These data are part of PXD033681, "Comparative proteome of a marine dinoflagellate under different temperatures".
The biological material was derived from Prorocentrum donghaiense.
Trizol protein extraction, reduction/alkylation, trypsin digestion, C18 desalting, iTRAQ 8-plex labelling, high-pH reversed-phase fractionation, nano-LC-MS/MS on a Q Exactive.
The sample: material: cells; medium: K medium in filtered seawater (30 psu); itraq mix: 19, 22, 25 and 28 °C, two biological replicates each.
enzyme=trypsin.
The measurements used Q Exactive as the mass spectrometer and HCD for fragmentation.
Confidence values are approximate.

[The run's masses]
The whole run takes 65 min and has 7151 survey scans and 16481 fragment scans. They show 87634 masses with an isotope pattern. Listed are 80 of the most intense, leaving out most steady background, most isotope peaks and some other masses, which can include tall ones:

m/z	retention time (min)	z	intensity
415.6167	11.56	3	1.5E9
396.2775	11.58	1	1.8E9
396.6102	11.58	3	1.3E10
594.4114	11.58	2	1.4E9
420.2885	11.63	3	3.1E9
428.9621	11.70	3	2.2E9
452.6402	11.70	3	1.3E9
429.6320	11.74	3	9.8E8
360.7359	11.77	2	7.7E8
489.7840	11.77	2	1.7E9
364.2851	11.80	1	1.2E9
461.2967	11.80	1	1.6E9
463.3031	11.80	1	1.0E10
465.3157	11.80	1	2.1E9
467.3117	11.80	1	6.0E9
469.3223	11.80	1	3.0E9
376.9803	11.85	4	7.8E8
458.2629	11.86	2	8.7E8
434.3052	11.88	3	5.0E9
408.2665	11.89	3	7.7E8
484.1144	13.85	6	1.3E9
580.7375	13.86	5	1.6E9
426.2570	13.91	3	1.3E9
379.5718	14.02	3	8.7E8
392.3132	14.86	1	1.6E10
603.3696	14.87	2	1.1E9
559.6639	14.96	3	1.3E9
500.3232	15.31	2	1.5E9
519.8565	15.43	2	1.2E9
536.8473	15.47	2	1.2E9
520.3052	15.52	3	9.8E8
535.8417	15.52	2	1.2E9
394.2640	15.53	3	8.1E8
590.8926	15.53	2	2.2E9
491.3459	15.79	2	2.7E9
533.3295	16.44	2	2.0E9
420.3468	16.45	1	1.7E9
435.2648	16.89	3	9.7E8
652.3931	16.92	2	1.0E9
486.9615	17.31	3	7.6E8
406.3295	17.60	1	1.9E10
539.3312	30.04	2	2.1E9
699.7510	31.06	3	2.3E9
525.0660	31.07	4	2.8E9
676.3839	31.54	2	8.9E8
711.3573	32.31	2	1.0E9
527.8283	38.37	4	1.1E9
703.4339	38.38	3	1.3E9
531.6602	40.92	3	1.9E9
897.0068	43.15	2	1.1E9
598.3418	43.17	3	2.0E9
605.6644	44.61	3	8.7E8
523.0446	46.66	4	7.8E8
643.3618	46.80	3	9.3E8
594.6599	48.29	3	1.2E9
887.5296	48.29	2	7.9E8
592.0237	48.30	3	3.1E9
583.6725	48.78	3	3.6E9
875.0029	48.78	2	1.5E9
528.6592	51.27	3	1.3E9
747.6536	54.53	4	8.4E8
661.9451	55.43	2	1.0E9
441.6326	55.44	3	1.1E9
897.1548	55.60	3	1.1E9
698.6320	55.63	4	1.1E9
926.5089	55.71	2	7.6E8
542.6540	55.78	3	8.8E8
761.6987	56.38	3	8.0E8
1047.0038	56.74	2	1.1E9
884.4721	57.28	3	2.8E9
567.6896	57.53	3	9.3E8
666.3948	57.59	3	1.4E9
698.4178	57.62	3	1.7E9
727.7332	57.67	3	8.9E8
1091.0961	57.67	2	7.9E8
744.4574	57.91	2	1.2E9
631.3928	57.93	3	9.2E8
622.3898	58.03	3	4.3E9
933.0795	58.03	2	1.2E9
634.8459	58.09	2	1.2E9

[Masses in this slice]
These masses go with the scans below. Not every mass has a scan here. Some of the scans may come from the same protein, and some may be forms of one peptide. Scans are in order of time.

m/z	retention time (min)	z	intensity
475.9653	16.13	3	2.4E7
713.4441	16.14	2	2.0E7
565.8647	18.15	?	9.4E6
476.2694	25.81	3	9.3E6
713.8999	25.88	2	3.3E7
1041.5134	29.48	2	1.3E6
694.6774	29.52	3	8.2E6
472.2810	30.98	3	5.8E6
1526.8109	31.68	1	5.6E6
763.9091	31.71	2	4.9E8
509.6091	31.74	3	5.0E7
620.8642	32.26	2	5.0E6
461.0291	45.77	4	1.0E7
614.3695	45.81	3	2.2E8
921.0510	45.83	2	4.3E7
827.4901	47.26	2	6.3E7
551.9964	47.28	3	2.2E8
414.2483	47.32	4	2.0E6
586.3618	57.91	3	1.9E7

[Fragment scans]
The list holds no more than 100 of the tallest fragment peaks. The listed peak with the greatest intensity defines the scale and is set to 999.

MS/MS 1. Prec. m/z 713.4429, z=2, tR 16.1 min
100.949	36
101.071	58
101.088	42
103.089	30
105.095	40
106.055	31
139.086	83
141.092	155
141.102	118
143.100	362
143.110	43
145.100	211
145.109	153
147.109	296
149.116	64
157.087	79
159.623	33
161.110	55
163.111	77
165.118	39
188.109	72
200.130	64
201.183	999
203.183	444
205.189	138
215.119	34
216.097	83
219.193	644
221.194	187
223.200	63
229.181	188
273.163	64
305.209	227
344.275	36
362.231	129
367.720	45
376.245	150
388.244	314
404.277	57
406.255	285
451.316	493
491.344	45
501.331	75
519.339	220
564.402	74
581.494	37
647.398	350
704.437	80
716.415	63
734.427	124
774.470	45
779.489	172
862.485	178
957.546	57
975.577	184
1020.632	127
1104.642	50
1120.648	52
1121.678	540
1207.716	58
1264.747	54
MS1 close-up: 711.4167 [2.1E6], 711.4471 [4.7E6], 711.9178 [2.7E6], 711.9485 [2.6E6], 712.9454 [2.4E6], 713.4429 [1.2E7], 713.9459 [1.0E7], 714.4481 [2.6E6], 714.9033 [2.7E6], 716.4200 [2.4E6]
Putative peptide: (itraq8)-TLQSQLK(itraq8) [99%]
From: PSI-F (PCOR1329_LOCUS39520, A0ABN9TIW7, Prorocentrum cordatum)
Ions assigned:
* 101.07 = Q immonium
* 305.21 = cleaved tag
* 406.26 = b1
* 451.32 = y1
* 491.34 = a2
* 501.33 = b2-H2O
* 519.34 = b2
* 564.40 = y2
* 647.40 = b3
* 704.44 = prec-H2O++
* 716.42 = b4-H2O
* 734.43 = b4
* 779.49 = y4
* 862.49 = b5
* 957.55 = b6-H2O
* 975.58 = b6
* 1020.63 = y6

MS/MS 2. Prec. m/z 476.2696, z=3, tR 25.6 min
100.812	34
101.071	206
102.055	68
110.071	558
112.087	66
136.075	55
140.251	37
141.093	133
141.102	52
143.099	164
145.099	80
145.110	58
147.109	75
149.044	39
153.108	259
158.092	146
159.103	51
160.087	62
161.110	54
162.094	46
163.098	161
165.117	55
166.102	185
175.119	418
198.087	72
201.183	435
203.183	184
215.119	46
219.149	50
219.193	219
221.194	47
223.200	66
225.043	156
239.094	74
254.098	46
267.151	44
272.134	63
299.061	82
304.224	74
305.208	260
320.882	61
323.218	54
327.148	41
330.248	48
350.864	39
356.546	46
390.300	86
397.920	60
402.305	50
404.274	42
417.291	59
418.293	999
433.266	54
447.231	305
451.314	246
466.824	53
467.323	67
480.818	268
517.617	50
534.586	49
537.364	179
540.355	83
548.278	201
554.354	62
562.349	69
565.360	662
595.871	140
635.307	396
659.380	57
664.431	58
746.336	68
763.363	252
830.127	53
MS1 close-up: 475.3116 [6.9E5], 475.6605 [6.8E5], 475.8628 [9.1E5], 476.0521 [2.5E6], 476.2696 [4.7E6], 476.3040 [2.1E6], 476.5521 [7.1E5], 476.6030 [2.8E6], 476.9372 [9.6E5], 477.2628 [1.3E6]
Putative peptide: (itraq8)-LFVQSTSANR [99%]
From: BRCT domain-containing protein (PCOR1329_LOCUS80029, A0ABN9XY84, Prorocentrum cordatum)
Ions assigned:
* 101.07 = Q immonium
* 112.09 = R-NH3 immonium
* 158.09 = y1-NH3
* 175.12 = y1
* 272.13 = y2-NH3
* 390.30 = a1
* 418.29 = b1
* 447.23 = y4
* 537.36 = a2
* 548.28 = y5
* 565.36 = b2
* 635.31 = y6
* 664.43 = b3
* 746.34 = y7-NH3
* 763.36 = y7

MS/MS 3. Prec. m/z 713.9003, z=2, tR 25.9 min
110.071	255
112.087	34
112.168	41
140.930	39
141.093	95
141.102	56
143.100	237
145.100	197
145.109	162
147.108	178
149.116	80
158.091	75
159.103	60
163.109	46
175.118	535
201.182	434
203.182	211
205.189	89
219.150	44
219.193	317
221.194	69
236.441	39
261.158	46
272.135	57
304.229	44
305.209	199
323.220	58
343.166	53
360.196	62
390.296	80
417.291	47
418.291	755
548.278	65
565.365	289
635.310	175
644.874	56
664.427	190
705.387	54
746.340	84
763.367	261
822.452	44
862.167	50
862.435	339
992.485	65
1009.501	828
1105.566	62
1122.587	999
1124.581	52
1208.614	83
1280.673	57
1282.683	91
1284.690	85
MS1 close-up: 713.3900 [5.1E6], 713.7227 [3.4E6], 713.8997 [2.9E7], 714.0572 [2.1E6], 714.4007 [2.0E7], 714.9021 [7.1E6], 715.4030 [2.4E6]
The same neutral mass as scan 2, in a different charge state and at about the same time. Shared peaks include that scan's b1, b2, b3, y1, y5, y6 and y7.
Putative peptide: (itraq8)-LFVQSTSANR [99%]
From: BRCT domain-containing protein (PCOR1329_LOCUS80029, A0ABN9XY84, Prorocentrum cordatum)
Ions assigned:
* 112.09 = R-NH3 immonium
* 158.09 = y1-NH3
* 175.12 = y1
* 272.14 = y2-NH3
* 305.21 = cleaved tag
* 343.17 = y3-NH3
* 360.20 = y3
* 390.30 = a1
* 418.29 = b1
* 548.28 = y5
* 565.37 = b2
* 635.31 = y6
* 664.43 = b3
* 705.39 = prec-NH3++
* 746.34 = y7-NH3
* 763.37 = y7
* 862.44 = y8
* 992.49 = y9-NH3
* 1009.50 = y9

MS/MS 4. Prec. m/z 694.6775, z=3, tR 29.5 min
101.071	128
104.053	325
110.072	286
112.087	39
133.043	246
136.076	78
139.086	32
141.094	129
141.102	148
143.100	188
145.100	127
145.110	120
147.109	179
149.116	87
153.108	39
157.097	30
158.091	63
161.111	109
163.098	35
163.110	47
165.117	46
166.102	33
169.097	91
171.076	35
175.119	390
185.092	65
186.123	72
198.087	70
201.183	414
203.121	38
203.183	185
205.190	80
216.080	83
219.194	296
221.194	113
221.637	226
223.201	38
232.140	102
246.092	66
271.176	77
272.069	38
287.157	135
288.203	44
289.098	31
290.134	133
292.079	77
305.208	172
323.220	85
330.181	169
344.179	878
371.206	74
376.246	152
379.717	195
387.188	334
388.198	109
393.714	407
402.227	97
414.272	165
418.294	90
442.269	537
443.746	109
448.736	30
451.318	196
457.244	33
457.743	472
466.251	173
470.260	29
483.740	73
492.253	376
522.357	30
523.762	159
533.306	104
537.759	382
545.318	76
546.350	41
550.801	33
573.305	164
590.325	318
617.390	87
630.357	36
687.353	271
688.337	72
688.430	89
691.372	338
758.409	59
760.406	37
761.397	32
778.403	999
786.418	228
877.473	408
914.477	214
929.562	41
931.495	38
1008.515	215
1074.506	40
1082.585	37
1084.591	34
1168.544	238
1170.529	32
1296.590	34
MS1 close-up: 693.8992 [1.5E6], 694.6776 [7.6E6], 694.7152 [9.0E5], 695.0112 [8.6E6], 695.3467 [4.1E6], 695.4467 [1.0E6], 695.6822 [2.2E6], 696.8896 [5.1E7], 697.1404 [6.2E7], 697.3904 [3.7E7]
Putative peptide: (itraq8)-HMNVQC(cam)MVSTGGTSLR [99%]
From: Helicase ATP-binding domain-containing protein (PCOR1329_LOCUS14244, A0ABN9QR87, Prorocentrum cordatum)
Ions assigned:
* 101.07 = Q immonium
* 104.05 = M immonium
* 110.07 = H immonium
* 112.09 = R-NH3 immonium
* 133.04 = C(cam) immonium
* 158.09 = y1-NH3
* 175.12 = y1
* 221.64 = b1++
* 246.09 = MN internal
* 271.18 = y2-NH3
* 287.16 = b2++
* 288.20 = y2
* 289.10 = QC(cam) internal
* 292.08 = C(cam)M internal
* 344.18 = b3++
* 393.71 = b4++
* 414.27 = a1
* 442.27 = b1
* 448.74 = b5-H2O++
* 457.74 = b5++
* 533.31 = y5
* 537.76 = b6++
* 545.32 = a2
* 573.31 = b2
* 590.33 = y6
* 687.35 = b3
* 691.37 = y7
* 778.40 = y8
* 786.42 = b4
* 877.47 = y9
* 914.48 = b5
* 1008.52 = y10
* 1074.51 = b6
* 1168.54 = y11
* 1296.59 = y12

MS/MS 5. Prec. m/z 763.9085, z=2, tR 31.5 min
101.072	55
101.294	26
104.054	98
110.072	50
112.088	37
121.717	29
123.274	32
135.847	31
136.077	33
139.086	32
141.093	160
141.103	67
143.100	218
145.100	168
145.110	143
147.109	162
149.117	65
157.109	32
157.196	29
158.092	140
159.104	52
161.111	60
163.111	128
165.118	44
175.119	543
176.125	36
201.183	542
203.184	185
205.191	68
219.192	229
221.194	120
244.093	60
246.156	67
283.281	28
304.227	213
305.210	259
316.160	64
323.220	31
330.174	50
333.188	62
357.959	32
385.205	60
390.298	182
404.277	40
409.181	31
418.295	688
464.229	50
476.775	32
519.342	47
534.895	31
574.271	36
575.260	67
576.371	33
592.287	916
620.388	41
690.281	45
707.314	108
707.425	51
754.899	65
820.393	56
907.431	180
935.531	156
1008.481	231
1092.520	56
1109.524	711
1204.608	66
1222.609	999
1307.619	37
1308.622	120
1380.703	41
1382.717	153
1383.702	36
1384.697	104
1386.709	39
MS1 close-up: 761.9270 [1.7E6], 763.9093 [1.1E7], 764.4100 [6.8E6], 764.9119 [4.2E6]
Putative peptide: (itraq8)-LTTSIDQMSAR [99%]
From: Uncharacterized protein (PCOR1329_LOCUS50303, A0ABN9UR51, Prorocentrum cordatum)
Ions assigned:
* 101.07 = Q immonium
* 104.05 = M immonium
* 112.09 = R-NH3 immonium
* 157.11 = y1-H2O
* 158.09 = y1-NH3
* 175.12 = y1
* 244.09 = DQ internal
* 246.16 = y2
* 316.16 = y3-NH3
* 333.19 = y3
* 390.30 = a1
* 418.30 = b1
* 464.23 = y4
* 519.34 = b2
* 574.27 = y5-H2O
* 575.26 = y5-NH3
* 592.29 = y5
* 620.39 = b3
* 690.28 = y6-NH3
* 707.31 = y6
* 707.43 = b4
* 754.90 = prec-H2O++
* 820.39 = y7
* 907.43 = y8
* 935.53 = b6
* 1008.48 = y9
* 1109.52 = y10

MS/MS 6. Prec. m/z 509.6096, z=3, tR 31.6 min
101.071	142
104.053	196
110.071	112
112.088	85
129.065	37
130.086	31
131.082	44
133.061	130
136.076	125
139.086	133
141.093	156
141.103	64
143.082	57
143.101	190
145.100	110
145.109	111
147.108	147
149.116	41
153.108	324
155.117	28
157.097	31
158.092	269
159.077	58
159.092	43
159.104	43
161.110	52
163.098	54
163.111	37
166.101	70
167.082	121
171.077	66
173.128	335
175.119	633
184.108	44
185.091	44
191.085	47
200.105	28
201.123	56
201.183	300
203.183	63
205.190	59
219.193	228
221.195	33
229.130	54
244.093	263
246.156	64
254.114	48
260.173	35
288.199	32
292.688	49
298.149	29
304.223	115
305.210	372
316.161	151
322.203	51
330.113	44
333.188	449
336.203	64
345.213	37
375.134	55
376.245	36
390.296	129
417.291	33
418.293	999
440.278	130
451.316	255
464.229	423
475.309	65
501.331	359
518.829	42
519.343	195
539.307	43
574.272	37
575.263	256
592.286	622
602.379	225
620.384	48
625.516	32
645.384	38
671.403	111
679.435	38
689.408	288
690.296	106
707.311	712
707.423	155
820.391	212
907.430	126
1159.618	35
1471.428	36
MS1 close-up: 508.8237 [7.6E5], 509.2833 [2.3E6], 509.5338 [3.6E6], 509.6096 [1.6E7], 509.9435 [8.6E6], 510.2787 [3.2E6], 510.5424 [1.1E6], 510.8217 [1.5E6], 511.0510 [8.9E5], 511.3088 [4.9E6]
Same neutral mass as scan 5, at another charge and at about the same time. The peaks in common include scan 5's y1, y2, y3, y4, y5, y6, y7 and y8.
Putative peptide: (itraq8)-LTTSIDQMSAR [99%]
From: Uncharacterized protein (PCOR1329_LOCUS50303, A0ABN9UR51, Prorocentrum cordatum)
Ions assigned:
* 101.07 = Q immonium
* 104.05 = M immonium
* 112.09 = R-NH3 immonium
* 131.08 = SA-CO internal
* 158.09 = y1-NH3
* 159.08 = SA internal
* 173.13 = SI-CO internal
* 175.12 = y1
* 201.12 = SI internal
* 229.13 = y2-NH3
* 244.09 = DQ internal
* 246.16 = y2
* 305.21 = cleaved tag
* 316.16 = y3-NH3
* 333.19 = y3
* 375.13 = DQM internal
* 390.30 = a1
* 418.29 = b1
* 464.23 = y4
* 501.33 = b2-H2O
* 519.34 = b2
* 574.27 = y5-H2O
* 575.26 = y5-NH3
* 592.29 = y5
* 602.38 = b3-H2O
* 620.38 = b3
* 689.41 = b4-H2O
* 690.30 = y6-NH3
* 707.31 = y6
* 707.42 = b4
* 820.39 = y7
* 907.43 = y8

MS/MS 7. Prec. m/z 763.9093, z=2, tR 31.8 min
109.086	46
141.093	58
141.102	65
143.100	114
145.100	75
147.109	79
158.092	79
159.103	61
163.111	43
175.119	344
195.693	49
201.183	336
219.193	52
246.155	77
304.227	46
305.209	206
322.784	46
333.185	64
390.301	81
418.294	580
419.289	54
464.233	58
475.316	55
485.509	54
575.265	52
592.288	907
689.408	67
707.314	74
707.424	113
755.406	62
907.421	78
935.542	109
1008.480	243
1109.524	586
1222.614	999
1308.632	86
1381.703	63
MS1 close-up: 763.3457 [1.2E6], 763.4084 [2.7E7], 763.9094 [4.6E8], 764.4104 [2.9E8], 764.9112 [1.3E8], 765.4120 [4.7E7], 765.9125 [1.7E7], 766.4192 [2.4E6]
Same precursor as scan 5 and at about the same time. Shared peaks include that scan's y2, y3, y4, y5, y6, y8, y9 and y10.
Putative peptide: (itraq8)-LTTSIDQMSAR [99%]
From: Uncharacterized protein (PCOR1329_LOCUS50303, A0ABN9UR51, Prorocentrum cordatum)
Ions assigned:
* 158.09 = y1-NH3
* 175.12 = y1
* 246.16 = y2
* 333.19 = y3
* 390.30 = a1
* 418.29 = b1
* 464.23 = y4
* 575.27 = y5-NH3
* 592.29 = y5
* 689.41 = b4-H2O
* 707.31 = y6
* 707.42 = b4
* 755.41 = prec-NH3++
* 907.42 = y8
* 935.54 = b6
* 1008.48 = y9
* 1109.52 = y10

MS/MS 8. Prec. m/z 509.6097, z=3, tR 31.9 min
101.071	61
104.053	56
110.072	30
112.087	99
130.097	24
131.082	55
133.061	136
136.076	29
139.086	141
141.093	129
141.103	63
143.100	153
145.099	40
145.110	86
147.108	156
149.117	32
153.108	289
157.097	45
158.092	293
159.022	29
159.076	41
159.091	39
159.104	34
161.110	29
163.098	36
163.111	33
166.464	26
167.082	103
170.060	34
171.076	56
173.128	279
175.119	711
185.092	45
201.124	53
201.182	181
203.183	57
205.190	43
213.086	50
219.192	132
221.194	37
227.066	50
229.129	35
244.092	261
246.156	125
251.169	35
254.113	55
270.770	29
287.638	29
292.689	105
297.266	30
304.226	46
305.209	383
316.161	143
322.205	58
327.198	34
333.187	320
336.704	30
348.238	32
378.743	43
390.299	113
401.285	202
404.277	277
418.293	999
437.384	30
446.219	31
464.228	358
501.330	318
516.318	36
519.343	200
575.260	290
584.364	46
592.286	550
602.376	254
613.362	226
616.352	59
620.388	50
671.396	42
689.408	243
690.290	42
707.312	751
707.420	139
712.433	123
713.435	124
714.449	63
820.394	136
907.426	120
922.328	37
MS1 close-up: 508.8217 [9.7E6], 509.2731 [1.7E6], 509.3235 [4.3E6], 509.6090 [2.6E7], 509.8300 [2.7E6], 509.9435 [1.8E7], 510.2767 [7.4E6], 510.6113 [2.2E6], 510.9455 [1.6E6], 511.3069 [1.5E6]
Same precursor as scan 6 and at about the same time. Shared peaks include scan 6's y1, y2, y3, y4, y5, y6, y7 and y8.
Putative peptide: (itraq8)-LTTSIDQMSAR [99%]
From: Uncharacterized protein (PCOR1329_LOCUS50303, A0ABN9UR51, Prorocentrum cordatum)
Ions assigned:
* 101.07 = Q immonium
* 104.05 = M immonium
* 112.09 = R-NH3 immonium
* 131.08 = SA-CO internal
* 158.09 = y1-NH3
* 159.08 = SA internal
* 173.13 = SI-CO internal
* 175.12 = y1
* 201.12 = SI internal
* 229.13 = y2-NH3
* 244.09 = DQ internal
* 246.16 = y2
* 287.64 = y5-H2O++
* 305.21 = cleaved tag
* 316.16 = y3-NH3
* 333.19 = y3
* 390.30 = a1
* 418.29 = b1
* 446.22 = y4-H2O
* 464.23 = y4
* 501.33 = b2-H2O
* 519.34 = b2
* 575.26 = y5-NH3
* 592.29 = y5
* 602.38 = b3-H2O
* 620.39 = b3
* 689.41 = b4-H2O
* 690.29 = y6-NH3
* 707.31 = y6
* 707.42 = b4
* 820.39 = y7
* 907.43 = y8

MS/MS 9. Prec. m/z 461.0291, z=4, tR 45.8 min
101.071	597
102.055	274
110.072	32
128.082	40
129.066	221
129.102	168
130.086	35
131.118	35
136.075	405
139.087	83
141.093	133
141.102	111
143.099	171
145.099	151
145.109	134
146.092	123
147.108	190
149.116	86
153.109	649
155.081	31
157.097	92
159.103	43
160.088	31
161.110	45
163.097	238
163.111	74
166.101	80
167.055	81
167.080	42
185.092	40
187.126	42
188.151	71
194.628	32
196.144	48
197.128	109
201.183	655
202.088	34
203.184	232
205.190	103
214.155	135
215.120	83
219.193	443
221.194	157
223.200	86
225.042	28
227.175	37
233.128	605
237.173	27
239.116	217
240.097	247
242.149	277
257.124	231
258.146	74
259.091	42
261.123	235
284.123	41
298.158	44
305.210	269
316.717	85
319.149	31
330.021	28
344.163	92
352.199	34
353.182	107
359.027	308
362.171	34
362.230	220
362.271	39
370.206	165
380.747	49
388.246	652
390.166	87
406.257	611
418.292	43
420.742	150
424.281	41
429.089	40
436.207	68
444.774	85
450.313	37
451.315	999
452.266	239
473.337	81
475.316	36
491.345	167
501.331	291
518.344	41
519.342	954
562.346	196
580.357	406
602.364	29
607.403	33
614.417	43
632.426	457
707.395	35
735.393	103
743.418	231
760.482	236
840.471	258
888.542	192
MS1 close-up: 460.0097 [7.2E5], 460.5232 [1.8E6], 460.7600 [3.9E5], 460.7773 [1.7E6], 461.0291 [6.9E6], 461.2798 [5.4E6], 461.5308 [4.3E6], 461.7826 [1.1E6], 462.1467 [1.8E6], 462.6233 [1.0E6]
Putative peptide: (itraq8)-TLLQQLPYEK(itraq8) [99%]
From: Cleavage stimulation factor subunit 2 (PCOR1329_LOCUS69319, A0ABN9WPJ2, Prorocentrum cordatum)
Ions assigned:
* 101.07 = Q immonium
* 102.06 = E immonium
* 136.08 = Y immonium
* 305.21 = cleaved tag
* 370.21 = LQQ internal
* 390.17 = PYE internal
* 406.26 = b1
* 420.74 = y4++
* 451.32 = y1
* 491.35 = a2
* 501.33 = b2-H2O
* 519.34 = b2
* 562.35 = y2-H2O
* 580.36 = y2
* 614.42 = b3-H2O
* 632.43 = b3
* 743.42 = y3
* 760.48 = b4
* 840.47 = y4
* 888.54 = b5

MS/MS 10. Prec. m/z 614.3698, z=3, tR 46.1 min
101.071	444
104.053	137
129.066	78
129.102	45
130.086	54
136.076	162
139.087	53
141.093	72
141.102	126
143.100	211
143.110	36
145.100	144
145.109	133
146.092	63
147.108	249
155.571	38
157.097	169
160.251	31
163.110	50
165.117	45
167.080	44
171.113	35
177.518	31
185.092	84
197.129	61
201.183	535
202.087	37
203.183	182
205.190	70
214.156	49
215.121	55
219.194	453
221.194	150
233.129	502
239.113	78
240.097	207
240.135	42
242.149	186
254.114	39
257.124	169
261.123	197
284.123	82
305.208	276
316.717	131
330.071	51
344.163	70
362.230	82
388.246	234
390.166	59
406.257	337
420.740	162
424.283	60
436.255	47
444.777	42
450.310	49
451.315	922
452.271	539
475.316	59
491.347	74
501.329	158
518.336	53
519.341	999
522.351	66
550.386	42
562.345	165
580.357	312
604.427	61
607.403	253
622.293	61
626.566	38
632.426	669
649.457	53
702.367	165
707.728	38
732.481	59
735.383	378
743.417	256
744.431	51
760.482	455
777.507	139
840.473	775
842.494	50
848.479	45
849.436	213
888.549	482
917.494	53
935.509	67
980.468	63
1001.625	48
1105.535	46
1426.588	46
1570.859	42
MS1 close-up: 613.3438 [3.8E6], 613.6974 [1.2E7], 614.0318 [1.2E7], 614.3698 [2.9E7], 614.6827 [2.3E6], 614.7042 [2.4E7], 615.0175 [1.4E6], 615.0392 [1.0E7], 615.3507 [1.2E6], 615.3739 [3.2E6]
Same neutral mass as scan 9, in a different charge state and at about the same time. The peaks in common include that scan's b3, b4, b5, y1, y2, y3, y4 and y4++.
Putative peptide: (itraq8)-TLLQQLPYEK(itraq8) [99%]
From: Cleavage stimulation factor subunit 2 (PCOR1329_LOCUS69319, A0ABN9WPJ2, Prorocentrum cordatum)
Ions assigned:
* 101.07 = Q immonium
* 136.08 = Y immonium
* 390.17 = PYE internal
* 406.26 = b1
* 420.74 = y4++
* 451.32 = y1
* 491.35 = a2
* 501.33 = b2-H2O
* 519.34 = b2
* 562.35 = y2-H2O
* 580.36 = y2
* 604.43 = a3
* 632.43 = b3
* 743.42 = y3
* 760.48 = b4
* 840.47 = y4
* 888.55 = b5
* 1001.63 = b6

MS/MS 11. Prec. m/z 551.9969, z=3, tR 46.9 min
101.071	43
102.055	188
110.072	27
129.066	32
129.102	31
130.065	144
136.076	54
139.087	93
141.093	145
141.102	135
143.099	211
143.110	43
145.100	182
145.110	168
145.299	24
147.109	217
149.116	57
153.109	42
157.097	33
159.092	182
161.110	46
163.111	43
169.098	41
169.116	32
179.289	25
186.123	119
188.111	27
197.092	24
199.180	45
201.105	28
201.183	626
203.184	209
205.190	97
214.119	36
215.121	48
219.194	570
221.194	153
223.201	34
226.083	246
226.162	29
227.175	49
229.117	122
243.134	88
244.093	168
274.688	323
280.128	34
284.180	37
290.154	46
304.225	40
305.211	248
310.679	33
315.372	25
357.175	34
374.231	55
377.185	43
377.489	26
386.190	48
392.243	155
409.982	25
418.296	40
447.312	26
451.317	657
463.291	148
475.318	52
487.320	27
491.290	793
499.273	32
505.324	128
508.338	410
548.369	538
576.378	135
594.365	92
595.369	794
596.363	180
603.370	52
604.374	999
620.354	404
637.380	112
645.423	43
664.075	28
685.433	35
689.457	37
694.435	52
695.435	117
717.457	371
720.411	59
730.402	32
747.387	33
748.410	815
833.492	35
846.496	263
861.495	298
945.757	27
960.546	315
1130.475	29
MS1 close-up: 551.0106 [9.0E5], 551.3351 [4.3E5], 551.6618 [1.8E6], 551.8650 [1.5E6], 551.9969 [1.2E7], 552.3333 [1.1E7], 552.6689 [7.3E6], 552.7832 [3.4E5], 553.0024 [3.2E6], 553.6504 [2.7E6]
Putative peptide: (itraq8)-WLIENVSGK(itraq8) [99%]
From: RRM domain-containing protein (PCOR1329_LOCUS19925, A0ABN9RKM9, Prorocentrum cordatum)
Ions assigned:
* 102.06 = E immonium
* 159.09 = W immonium
* 226.16 = y1++
* 305.21 = cleaved tag
* 357.18 = IEN internal
* 451.32 = y1
* 463.29 = a1
* 491.29 = b1
* 508.34 = y2
* 576.38 = a2
* 595.37 = y3
* 604.37 = b2
* 689.46 = a3
* 694.44 = y4
* 717.46 = b3
* 846.50 = b4
* 960.55 = b5

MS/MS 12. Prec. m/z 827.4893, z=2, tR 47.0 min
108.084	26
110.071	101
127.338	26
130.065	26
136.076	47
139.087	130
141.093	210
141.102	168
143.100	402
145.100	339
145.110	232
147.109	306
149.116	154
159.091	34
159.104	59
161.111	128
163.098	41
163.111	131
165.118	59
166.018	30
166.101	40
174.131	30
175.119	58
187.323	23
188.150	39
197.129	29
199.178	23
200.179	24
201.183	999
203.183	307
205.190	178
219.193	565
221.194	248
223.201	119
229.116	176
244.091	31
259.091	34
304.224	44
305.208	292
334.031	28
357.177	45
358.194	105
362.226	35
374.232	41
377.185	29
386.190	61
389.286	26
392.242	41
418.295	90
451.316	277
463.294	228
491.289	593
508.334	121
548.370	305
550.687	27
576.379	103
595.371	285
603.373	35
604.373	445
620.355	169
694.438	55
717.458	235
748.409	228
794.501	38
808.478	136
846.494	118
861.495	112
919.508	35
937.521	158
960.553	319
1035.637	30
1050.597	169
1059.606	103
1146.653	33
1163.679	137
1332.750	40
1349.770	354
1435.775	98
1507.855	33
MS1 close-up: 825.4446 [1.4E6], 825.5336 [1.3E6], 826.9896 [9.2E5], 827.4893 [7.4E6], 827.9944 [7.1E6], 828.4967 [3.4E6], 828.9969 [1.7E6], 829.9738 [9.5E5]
The same neutral mass as scan 11, in a different charge state and at about the same time. Shared peaks include that scan's b2, b3, b4, b5, y1, y2, y3 and y4.
Putative peptide: (itraq8)-WLIENVSGK(itraq8) [99%]
From: RRM domain-containing protein (PCOR1329_LOCUS19925, A0ABN9RKM9, Prorocentrum cordatum)
Ions assigned:
* 159.09 = W immonium
* 305.21 = cleaved tag
* 357.18 = IEN internal
* 451.32 = y1
* 463.29 = a1
* 491.29 = b1
* 508.33 = y2
* 576.38 = a2
* 595.37 = y3
* 604.37 = b2
* 694.44 = y4
* 717.46 = b3
* 808.48 = y5
* 846.49 = b4
* 919.51 = y6-H2O
* 937.52 = y6
* 960.55 = b5
* 1050.60 = y7
* 1059.61 = b6
* 1146.65 = b7
* 1163.68 = y8

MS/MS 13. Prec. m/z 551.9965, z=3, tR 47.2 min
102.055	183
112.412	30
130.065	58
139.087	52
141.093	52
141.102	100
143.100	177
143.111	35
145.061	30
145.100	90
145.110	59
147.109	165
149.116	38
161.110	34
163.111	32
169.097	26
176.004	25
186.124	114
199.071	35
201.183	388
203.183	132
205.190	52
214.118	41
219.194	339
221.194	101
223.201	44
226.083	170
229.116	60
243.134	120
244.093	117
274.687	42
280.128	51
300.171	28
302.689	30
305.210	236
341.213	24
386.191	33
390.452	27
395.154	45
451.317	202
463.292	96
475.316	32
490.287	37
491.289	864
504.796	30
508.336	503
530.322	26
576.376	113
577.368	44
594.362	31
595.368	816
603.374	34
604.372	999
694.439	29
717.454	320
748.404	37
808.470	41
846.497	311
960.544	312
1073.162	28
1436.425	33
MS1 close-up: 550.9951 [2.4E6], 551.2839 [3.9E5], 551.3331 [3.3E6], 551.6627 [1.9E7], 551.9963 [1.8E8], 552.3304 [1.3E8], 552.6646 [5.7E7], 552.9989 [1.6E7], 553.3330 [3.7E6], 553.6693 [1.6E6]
The same precursor as scan 11 and at about the same time. Recurring here: that scan's b2, b3, b4, b5, y1, y2, y3 and y4.
Putative peptide: (itraq8)-WLIENVSGK(itraq8) [99%]
From: RRM domain-containing protein (PCOR1329_LOCUS19925, A0ABN9RKM9, Prorocentrum cordatum)
Ions assigned:
* 102.06 = E immonium
* 145.06 = SG internal
* 186.12 = NV-CO internal
* 214.12 = NV internal
* 226.08 = EN-H2O internal
* 243.13 = IE internal
* 244.09 = EN internal
* 305.21 = cleaved tag
* 451.32 = y1
* 463.29 = a1
* 491.29 = b1
* 508.34 = y2
* 576.38 = a2
* 595.37 = y3
* 604.37 = b2
* 694.44 = y4
* 717.45 = b3
* 808.47 = y5
* 846.50 = b4
* 960.54 = b5

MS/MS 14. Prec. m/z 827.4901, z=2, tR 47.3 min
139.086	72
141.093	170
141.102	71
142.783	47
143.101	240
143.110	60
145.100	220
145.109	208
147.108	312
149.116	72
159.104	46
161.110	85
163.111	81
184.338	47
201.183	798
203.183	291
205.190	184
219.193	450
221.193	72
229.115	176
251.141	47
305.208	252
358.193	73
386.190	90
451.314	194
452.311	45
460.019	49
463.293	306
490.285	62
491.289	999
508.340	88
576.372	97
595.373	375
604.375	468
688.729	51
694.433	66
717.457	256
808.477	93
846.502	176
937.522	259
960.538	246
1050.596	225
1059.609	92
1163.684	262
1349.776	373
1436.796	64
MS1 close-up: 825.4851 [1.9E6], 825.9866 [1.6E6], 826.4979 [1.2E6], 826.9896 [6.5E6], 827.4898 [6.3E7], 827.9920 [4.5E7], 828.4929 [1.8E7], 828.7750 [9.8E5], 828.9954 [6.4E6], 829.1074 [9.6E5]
Same precursor as scan 12 and at about the same time. The peaks in common include that scan's y1, y2, y3, y4, y5, y6, y7 and y8.
Putative peptide: (itraq8)-WLIENVSGK(itraq8) [99%]
From: RRM domain-containing protein (PCOR1329_LOCUS19925, A0ABN9RKM9, Prorocentrum cordatum)
Ions assigned:
* 305.21 = cleaved tag
* 451.31 = y1
* 463.29 = a1
* 491.29 = b1
* 508.34 = y2
* 576.37 = a2
* 595.37 = y3
* 604.38 = b2
* 694.43 = y4
* 717.46 = b3
* 808.48 = y5
* 846.50 = b4
* 937.52 = y6
* 960.54 = b5
* 1050.60 = y7
* 1059.61 = b6
* 1163.68 = y8

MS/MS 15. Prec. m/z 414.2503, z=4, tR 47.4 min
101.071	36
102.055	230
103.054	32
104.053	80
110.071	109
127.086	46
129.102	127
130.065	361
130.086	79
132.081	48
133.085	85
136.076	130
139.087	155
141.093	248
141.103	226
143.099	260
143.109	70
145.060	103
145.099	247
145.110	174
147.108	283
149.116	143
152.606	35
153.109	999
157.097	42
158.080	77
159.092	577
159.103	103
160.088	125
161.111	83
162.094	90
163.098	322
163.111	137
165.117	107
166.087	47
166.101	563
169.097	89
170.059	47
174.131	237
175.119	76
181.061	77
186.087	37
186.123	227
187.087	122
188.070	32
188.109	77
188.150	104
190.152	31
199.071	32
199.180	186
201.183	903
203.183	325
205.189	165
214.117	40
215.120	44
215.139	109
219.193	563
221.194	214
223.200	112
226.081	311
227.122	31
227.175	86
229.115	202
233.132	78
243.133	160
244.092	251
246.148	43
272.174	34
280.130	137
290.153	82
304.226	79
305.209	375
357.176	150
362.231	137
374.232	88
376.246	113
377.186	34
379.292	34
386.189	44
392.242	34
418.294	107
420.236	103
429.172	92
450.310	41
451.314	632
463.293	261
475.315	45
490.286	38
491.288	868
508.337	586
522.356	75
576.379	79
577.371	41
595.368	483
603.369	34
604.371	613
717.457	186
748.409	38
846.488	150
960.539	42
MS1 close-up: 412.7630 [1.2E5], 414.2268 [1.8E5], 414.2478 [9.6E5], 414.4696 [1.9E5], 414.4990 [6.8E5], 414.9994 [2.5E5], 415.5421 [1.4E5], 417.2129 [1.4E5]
The same neutral mass as scan 11, in a different charge state and at about the same time. The peaks in common include scan 11's b1, b2, b3, b5, y1, y2 and y3.
Putative peptide: (itraq8)-WLIENVSGK(itraq8) [99%]
From: RRM domain-containing protein (PCOR1329_LOCUS19925, A0ABN9RKM9, Prorocentrum cordatum)
Ions assigned:
* 102.06 = E immonium
* 159.09 = W immonium
* 305.21 = cleaved tag
* 357.18 = IEN internal
* 451.31 = y1
* 463.29 = a1
* 491.29 = b1
* 508.34 = y2
* 576.38 = a2
* 595.37 = y3
* 604.37 = b2
* 717.46 = b3
* 960.54 = b5

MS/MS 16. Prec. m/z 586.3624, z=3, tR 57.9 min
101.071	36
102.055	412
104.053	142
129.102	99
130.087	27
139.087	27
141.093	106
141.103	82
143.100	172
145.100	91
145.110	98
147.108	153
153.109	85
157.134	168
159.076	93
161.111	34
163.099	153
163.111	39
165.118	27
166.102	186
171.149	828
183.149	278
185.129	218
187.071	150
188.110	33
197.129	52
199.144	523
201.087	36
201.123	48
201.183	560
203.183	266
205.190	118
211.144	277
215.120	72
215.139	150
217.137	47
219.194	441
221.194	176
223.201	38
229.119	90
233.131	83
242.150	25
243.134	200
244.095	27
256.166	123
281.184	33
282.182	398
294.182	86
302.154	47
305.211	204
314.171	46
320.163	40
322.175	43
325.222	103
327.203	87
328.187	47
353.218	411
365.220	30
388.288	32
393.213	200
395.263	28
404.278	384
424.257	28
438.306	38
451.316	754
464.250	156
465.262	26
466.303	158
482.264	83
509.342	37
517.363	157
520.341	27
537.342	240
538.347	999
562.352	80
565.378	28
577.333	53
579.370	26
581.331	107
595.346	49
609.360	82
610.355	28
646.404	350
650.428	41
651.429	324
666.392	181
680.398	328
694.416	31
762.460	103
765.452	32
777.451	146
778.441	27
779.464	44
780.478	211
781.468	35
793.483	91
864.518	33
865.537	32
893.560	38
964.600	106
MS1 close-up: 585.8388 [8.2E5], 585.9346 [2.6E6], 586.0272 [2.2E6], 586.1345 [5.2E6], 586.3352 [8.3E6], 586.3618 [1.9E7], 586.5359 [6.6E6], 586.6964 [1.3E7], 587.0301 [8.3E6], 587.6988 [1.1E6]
Putative peptide: VVEPLAAIALELSK(itraq8) [99%]
From: Uncharacterized protein (PCOR1329_LOCUS40344, A0ABN9TLZ2, Prorocentrum cordatum)
Ions assigned:
* 102.06 = E immonium
* 171.15 = a2
* 199.14 = b2
* 256.17 = LAA internal
* 282.18 = PLA internal
* 305.21 = cleaved tag
* 314.17 = ALE internal
* 327.20 = AAIA internal
* 328.19 = b3
* 353.22 = PLAA internal
* 451.32 = y1
* 466.30 = PLAAI internal
* 520.34 = y2-H2O
* 537.34 = PLAAIA internal
* 538.35 = y2
* 609.36 = b6
* 651.43 = y3
* 680.40 = b7
* 762.46 = y4-H2O
* 780.48 = y4
* 793.48 = b8
* 864.52 = b9
* 893.56 = y5
* 964.60 = y6

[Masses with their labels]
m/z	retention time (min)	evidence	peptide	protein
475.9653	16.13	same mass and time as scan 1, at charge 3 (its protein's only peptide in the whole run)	(itraq8)-TLQSQLK(itraq8)	PSI-F (A0ABN9TIW7) (rests on one peptide)
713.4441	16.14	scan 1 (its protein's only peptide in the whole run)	(itraq8)-TLQSQLK(itraq8)	PSI-F (A0ABN9TIW7) (rests on one peptide)
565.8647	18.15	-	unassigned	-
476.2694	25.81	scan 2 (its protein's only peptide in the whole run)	(itraq8)-LFVQSTSANR	BRCT domain-containing protein (A0ABN9XY84) (rests on one peptide)
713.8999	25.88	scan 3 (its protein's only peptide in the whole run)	(itraq8)-LFVQSTSANR	BRCT domain-containing protein (A0ABN9XY84) (rests on one peptide)
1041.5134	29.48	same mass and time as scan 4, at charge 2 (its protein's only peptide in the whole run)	(itraq8)-HMNVQC(cam)MVSTGGTSLR	Helicase ATP-binding domain-containing protein (A0ABN9QR87) (rests on one peptide)
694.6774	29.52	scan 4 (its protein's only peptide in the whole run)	(itraq8)-HMNVQC(cam)MVSTGGTSLR	Helicase ATP-binding domain-containing protein (A0ABN9QR87) (rests on one peptide)
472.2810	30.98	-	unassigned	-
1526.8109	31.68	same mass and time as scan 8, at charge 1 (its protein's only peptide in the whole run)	(itraq8)-LTTSIDQMSAR	Uncharacterized protein (A0ABN9UR51) (rests on one peptide)
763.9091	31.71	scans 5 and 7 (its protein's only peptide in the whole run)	(itraq8)-LTTSIDQMSAR	Uncharacterized protein (A0ABN9UR51) (rests on one peptide)
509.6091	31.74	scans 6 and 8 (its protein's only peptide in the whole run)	(itraq8)-LTTSIDQMSAR	Uncharacterized protein (A0ABN9UR51) (rests on one peptide)
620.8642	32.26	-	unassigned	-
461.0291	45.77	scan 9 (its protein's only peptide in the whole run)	(itraq8)-TLLQQLPYEK(itraq8)	Cleavage stimulation factor subunit 2 (A0ABN9WPJ2) (rests on one peptide)
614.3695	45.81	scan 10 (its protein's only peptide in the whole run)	(itraq8)-TLLQQLPYEK(itraq8)	Cleavage stimulation factor subunit 2 (A0ABN9WPJ2) (rests on one peptide)
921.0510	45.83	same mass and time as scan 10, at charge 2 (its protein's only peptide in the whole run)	(itraq8)-TLLQQLPYEK(itraq8)	Cleavage stimulation factor subunit 2 (A0ABN9WPJ2) (rests on one peptide)
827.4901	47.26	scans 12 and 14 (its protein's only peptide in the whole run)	(itraq8)-WLIENVSGK(itraq8)	RRM domain-containing protein (A0ABN9RKM9) (rests on one peptide)
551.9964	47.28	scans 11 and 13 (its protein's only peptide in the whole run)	(itraq8)-WLIENVSGK(itraq8)	RRM domain-containing protein (A0ABN9RKM9) (rests on one peptide)
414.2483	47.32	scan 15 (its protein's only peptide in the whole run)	(itraq8)-WLIENVSGK(itraq8)	RRM domain-containing protein (A0ABN9RKM9) (rests on one peptide)
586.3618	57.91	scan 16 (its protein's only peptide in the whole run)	VVEPLAAIALELSK(itraq8)	Uncharacterized protein (A0ABN9TLZ2) (rests on one peptide)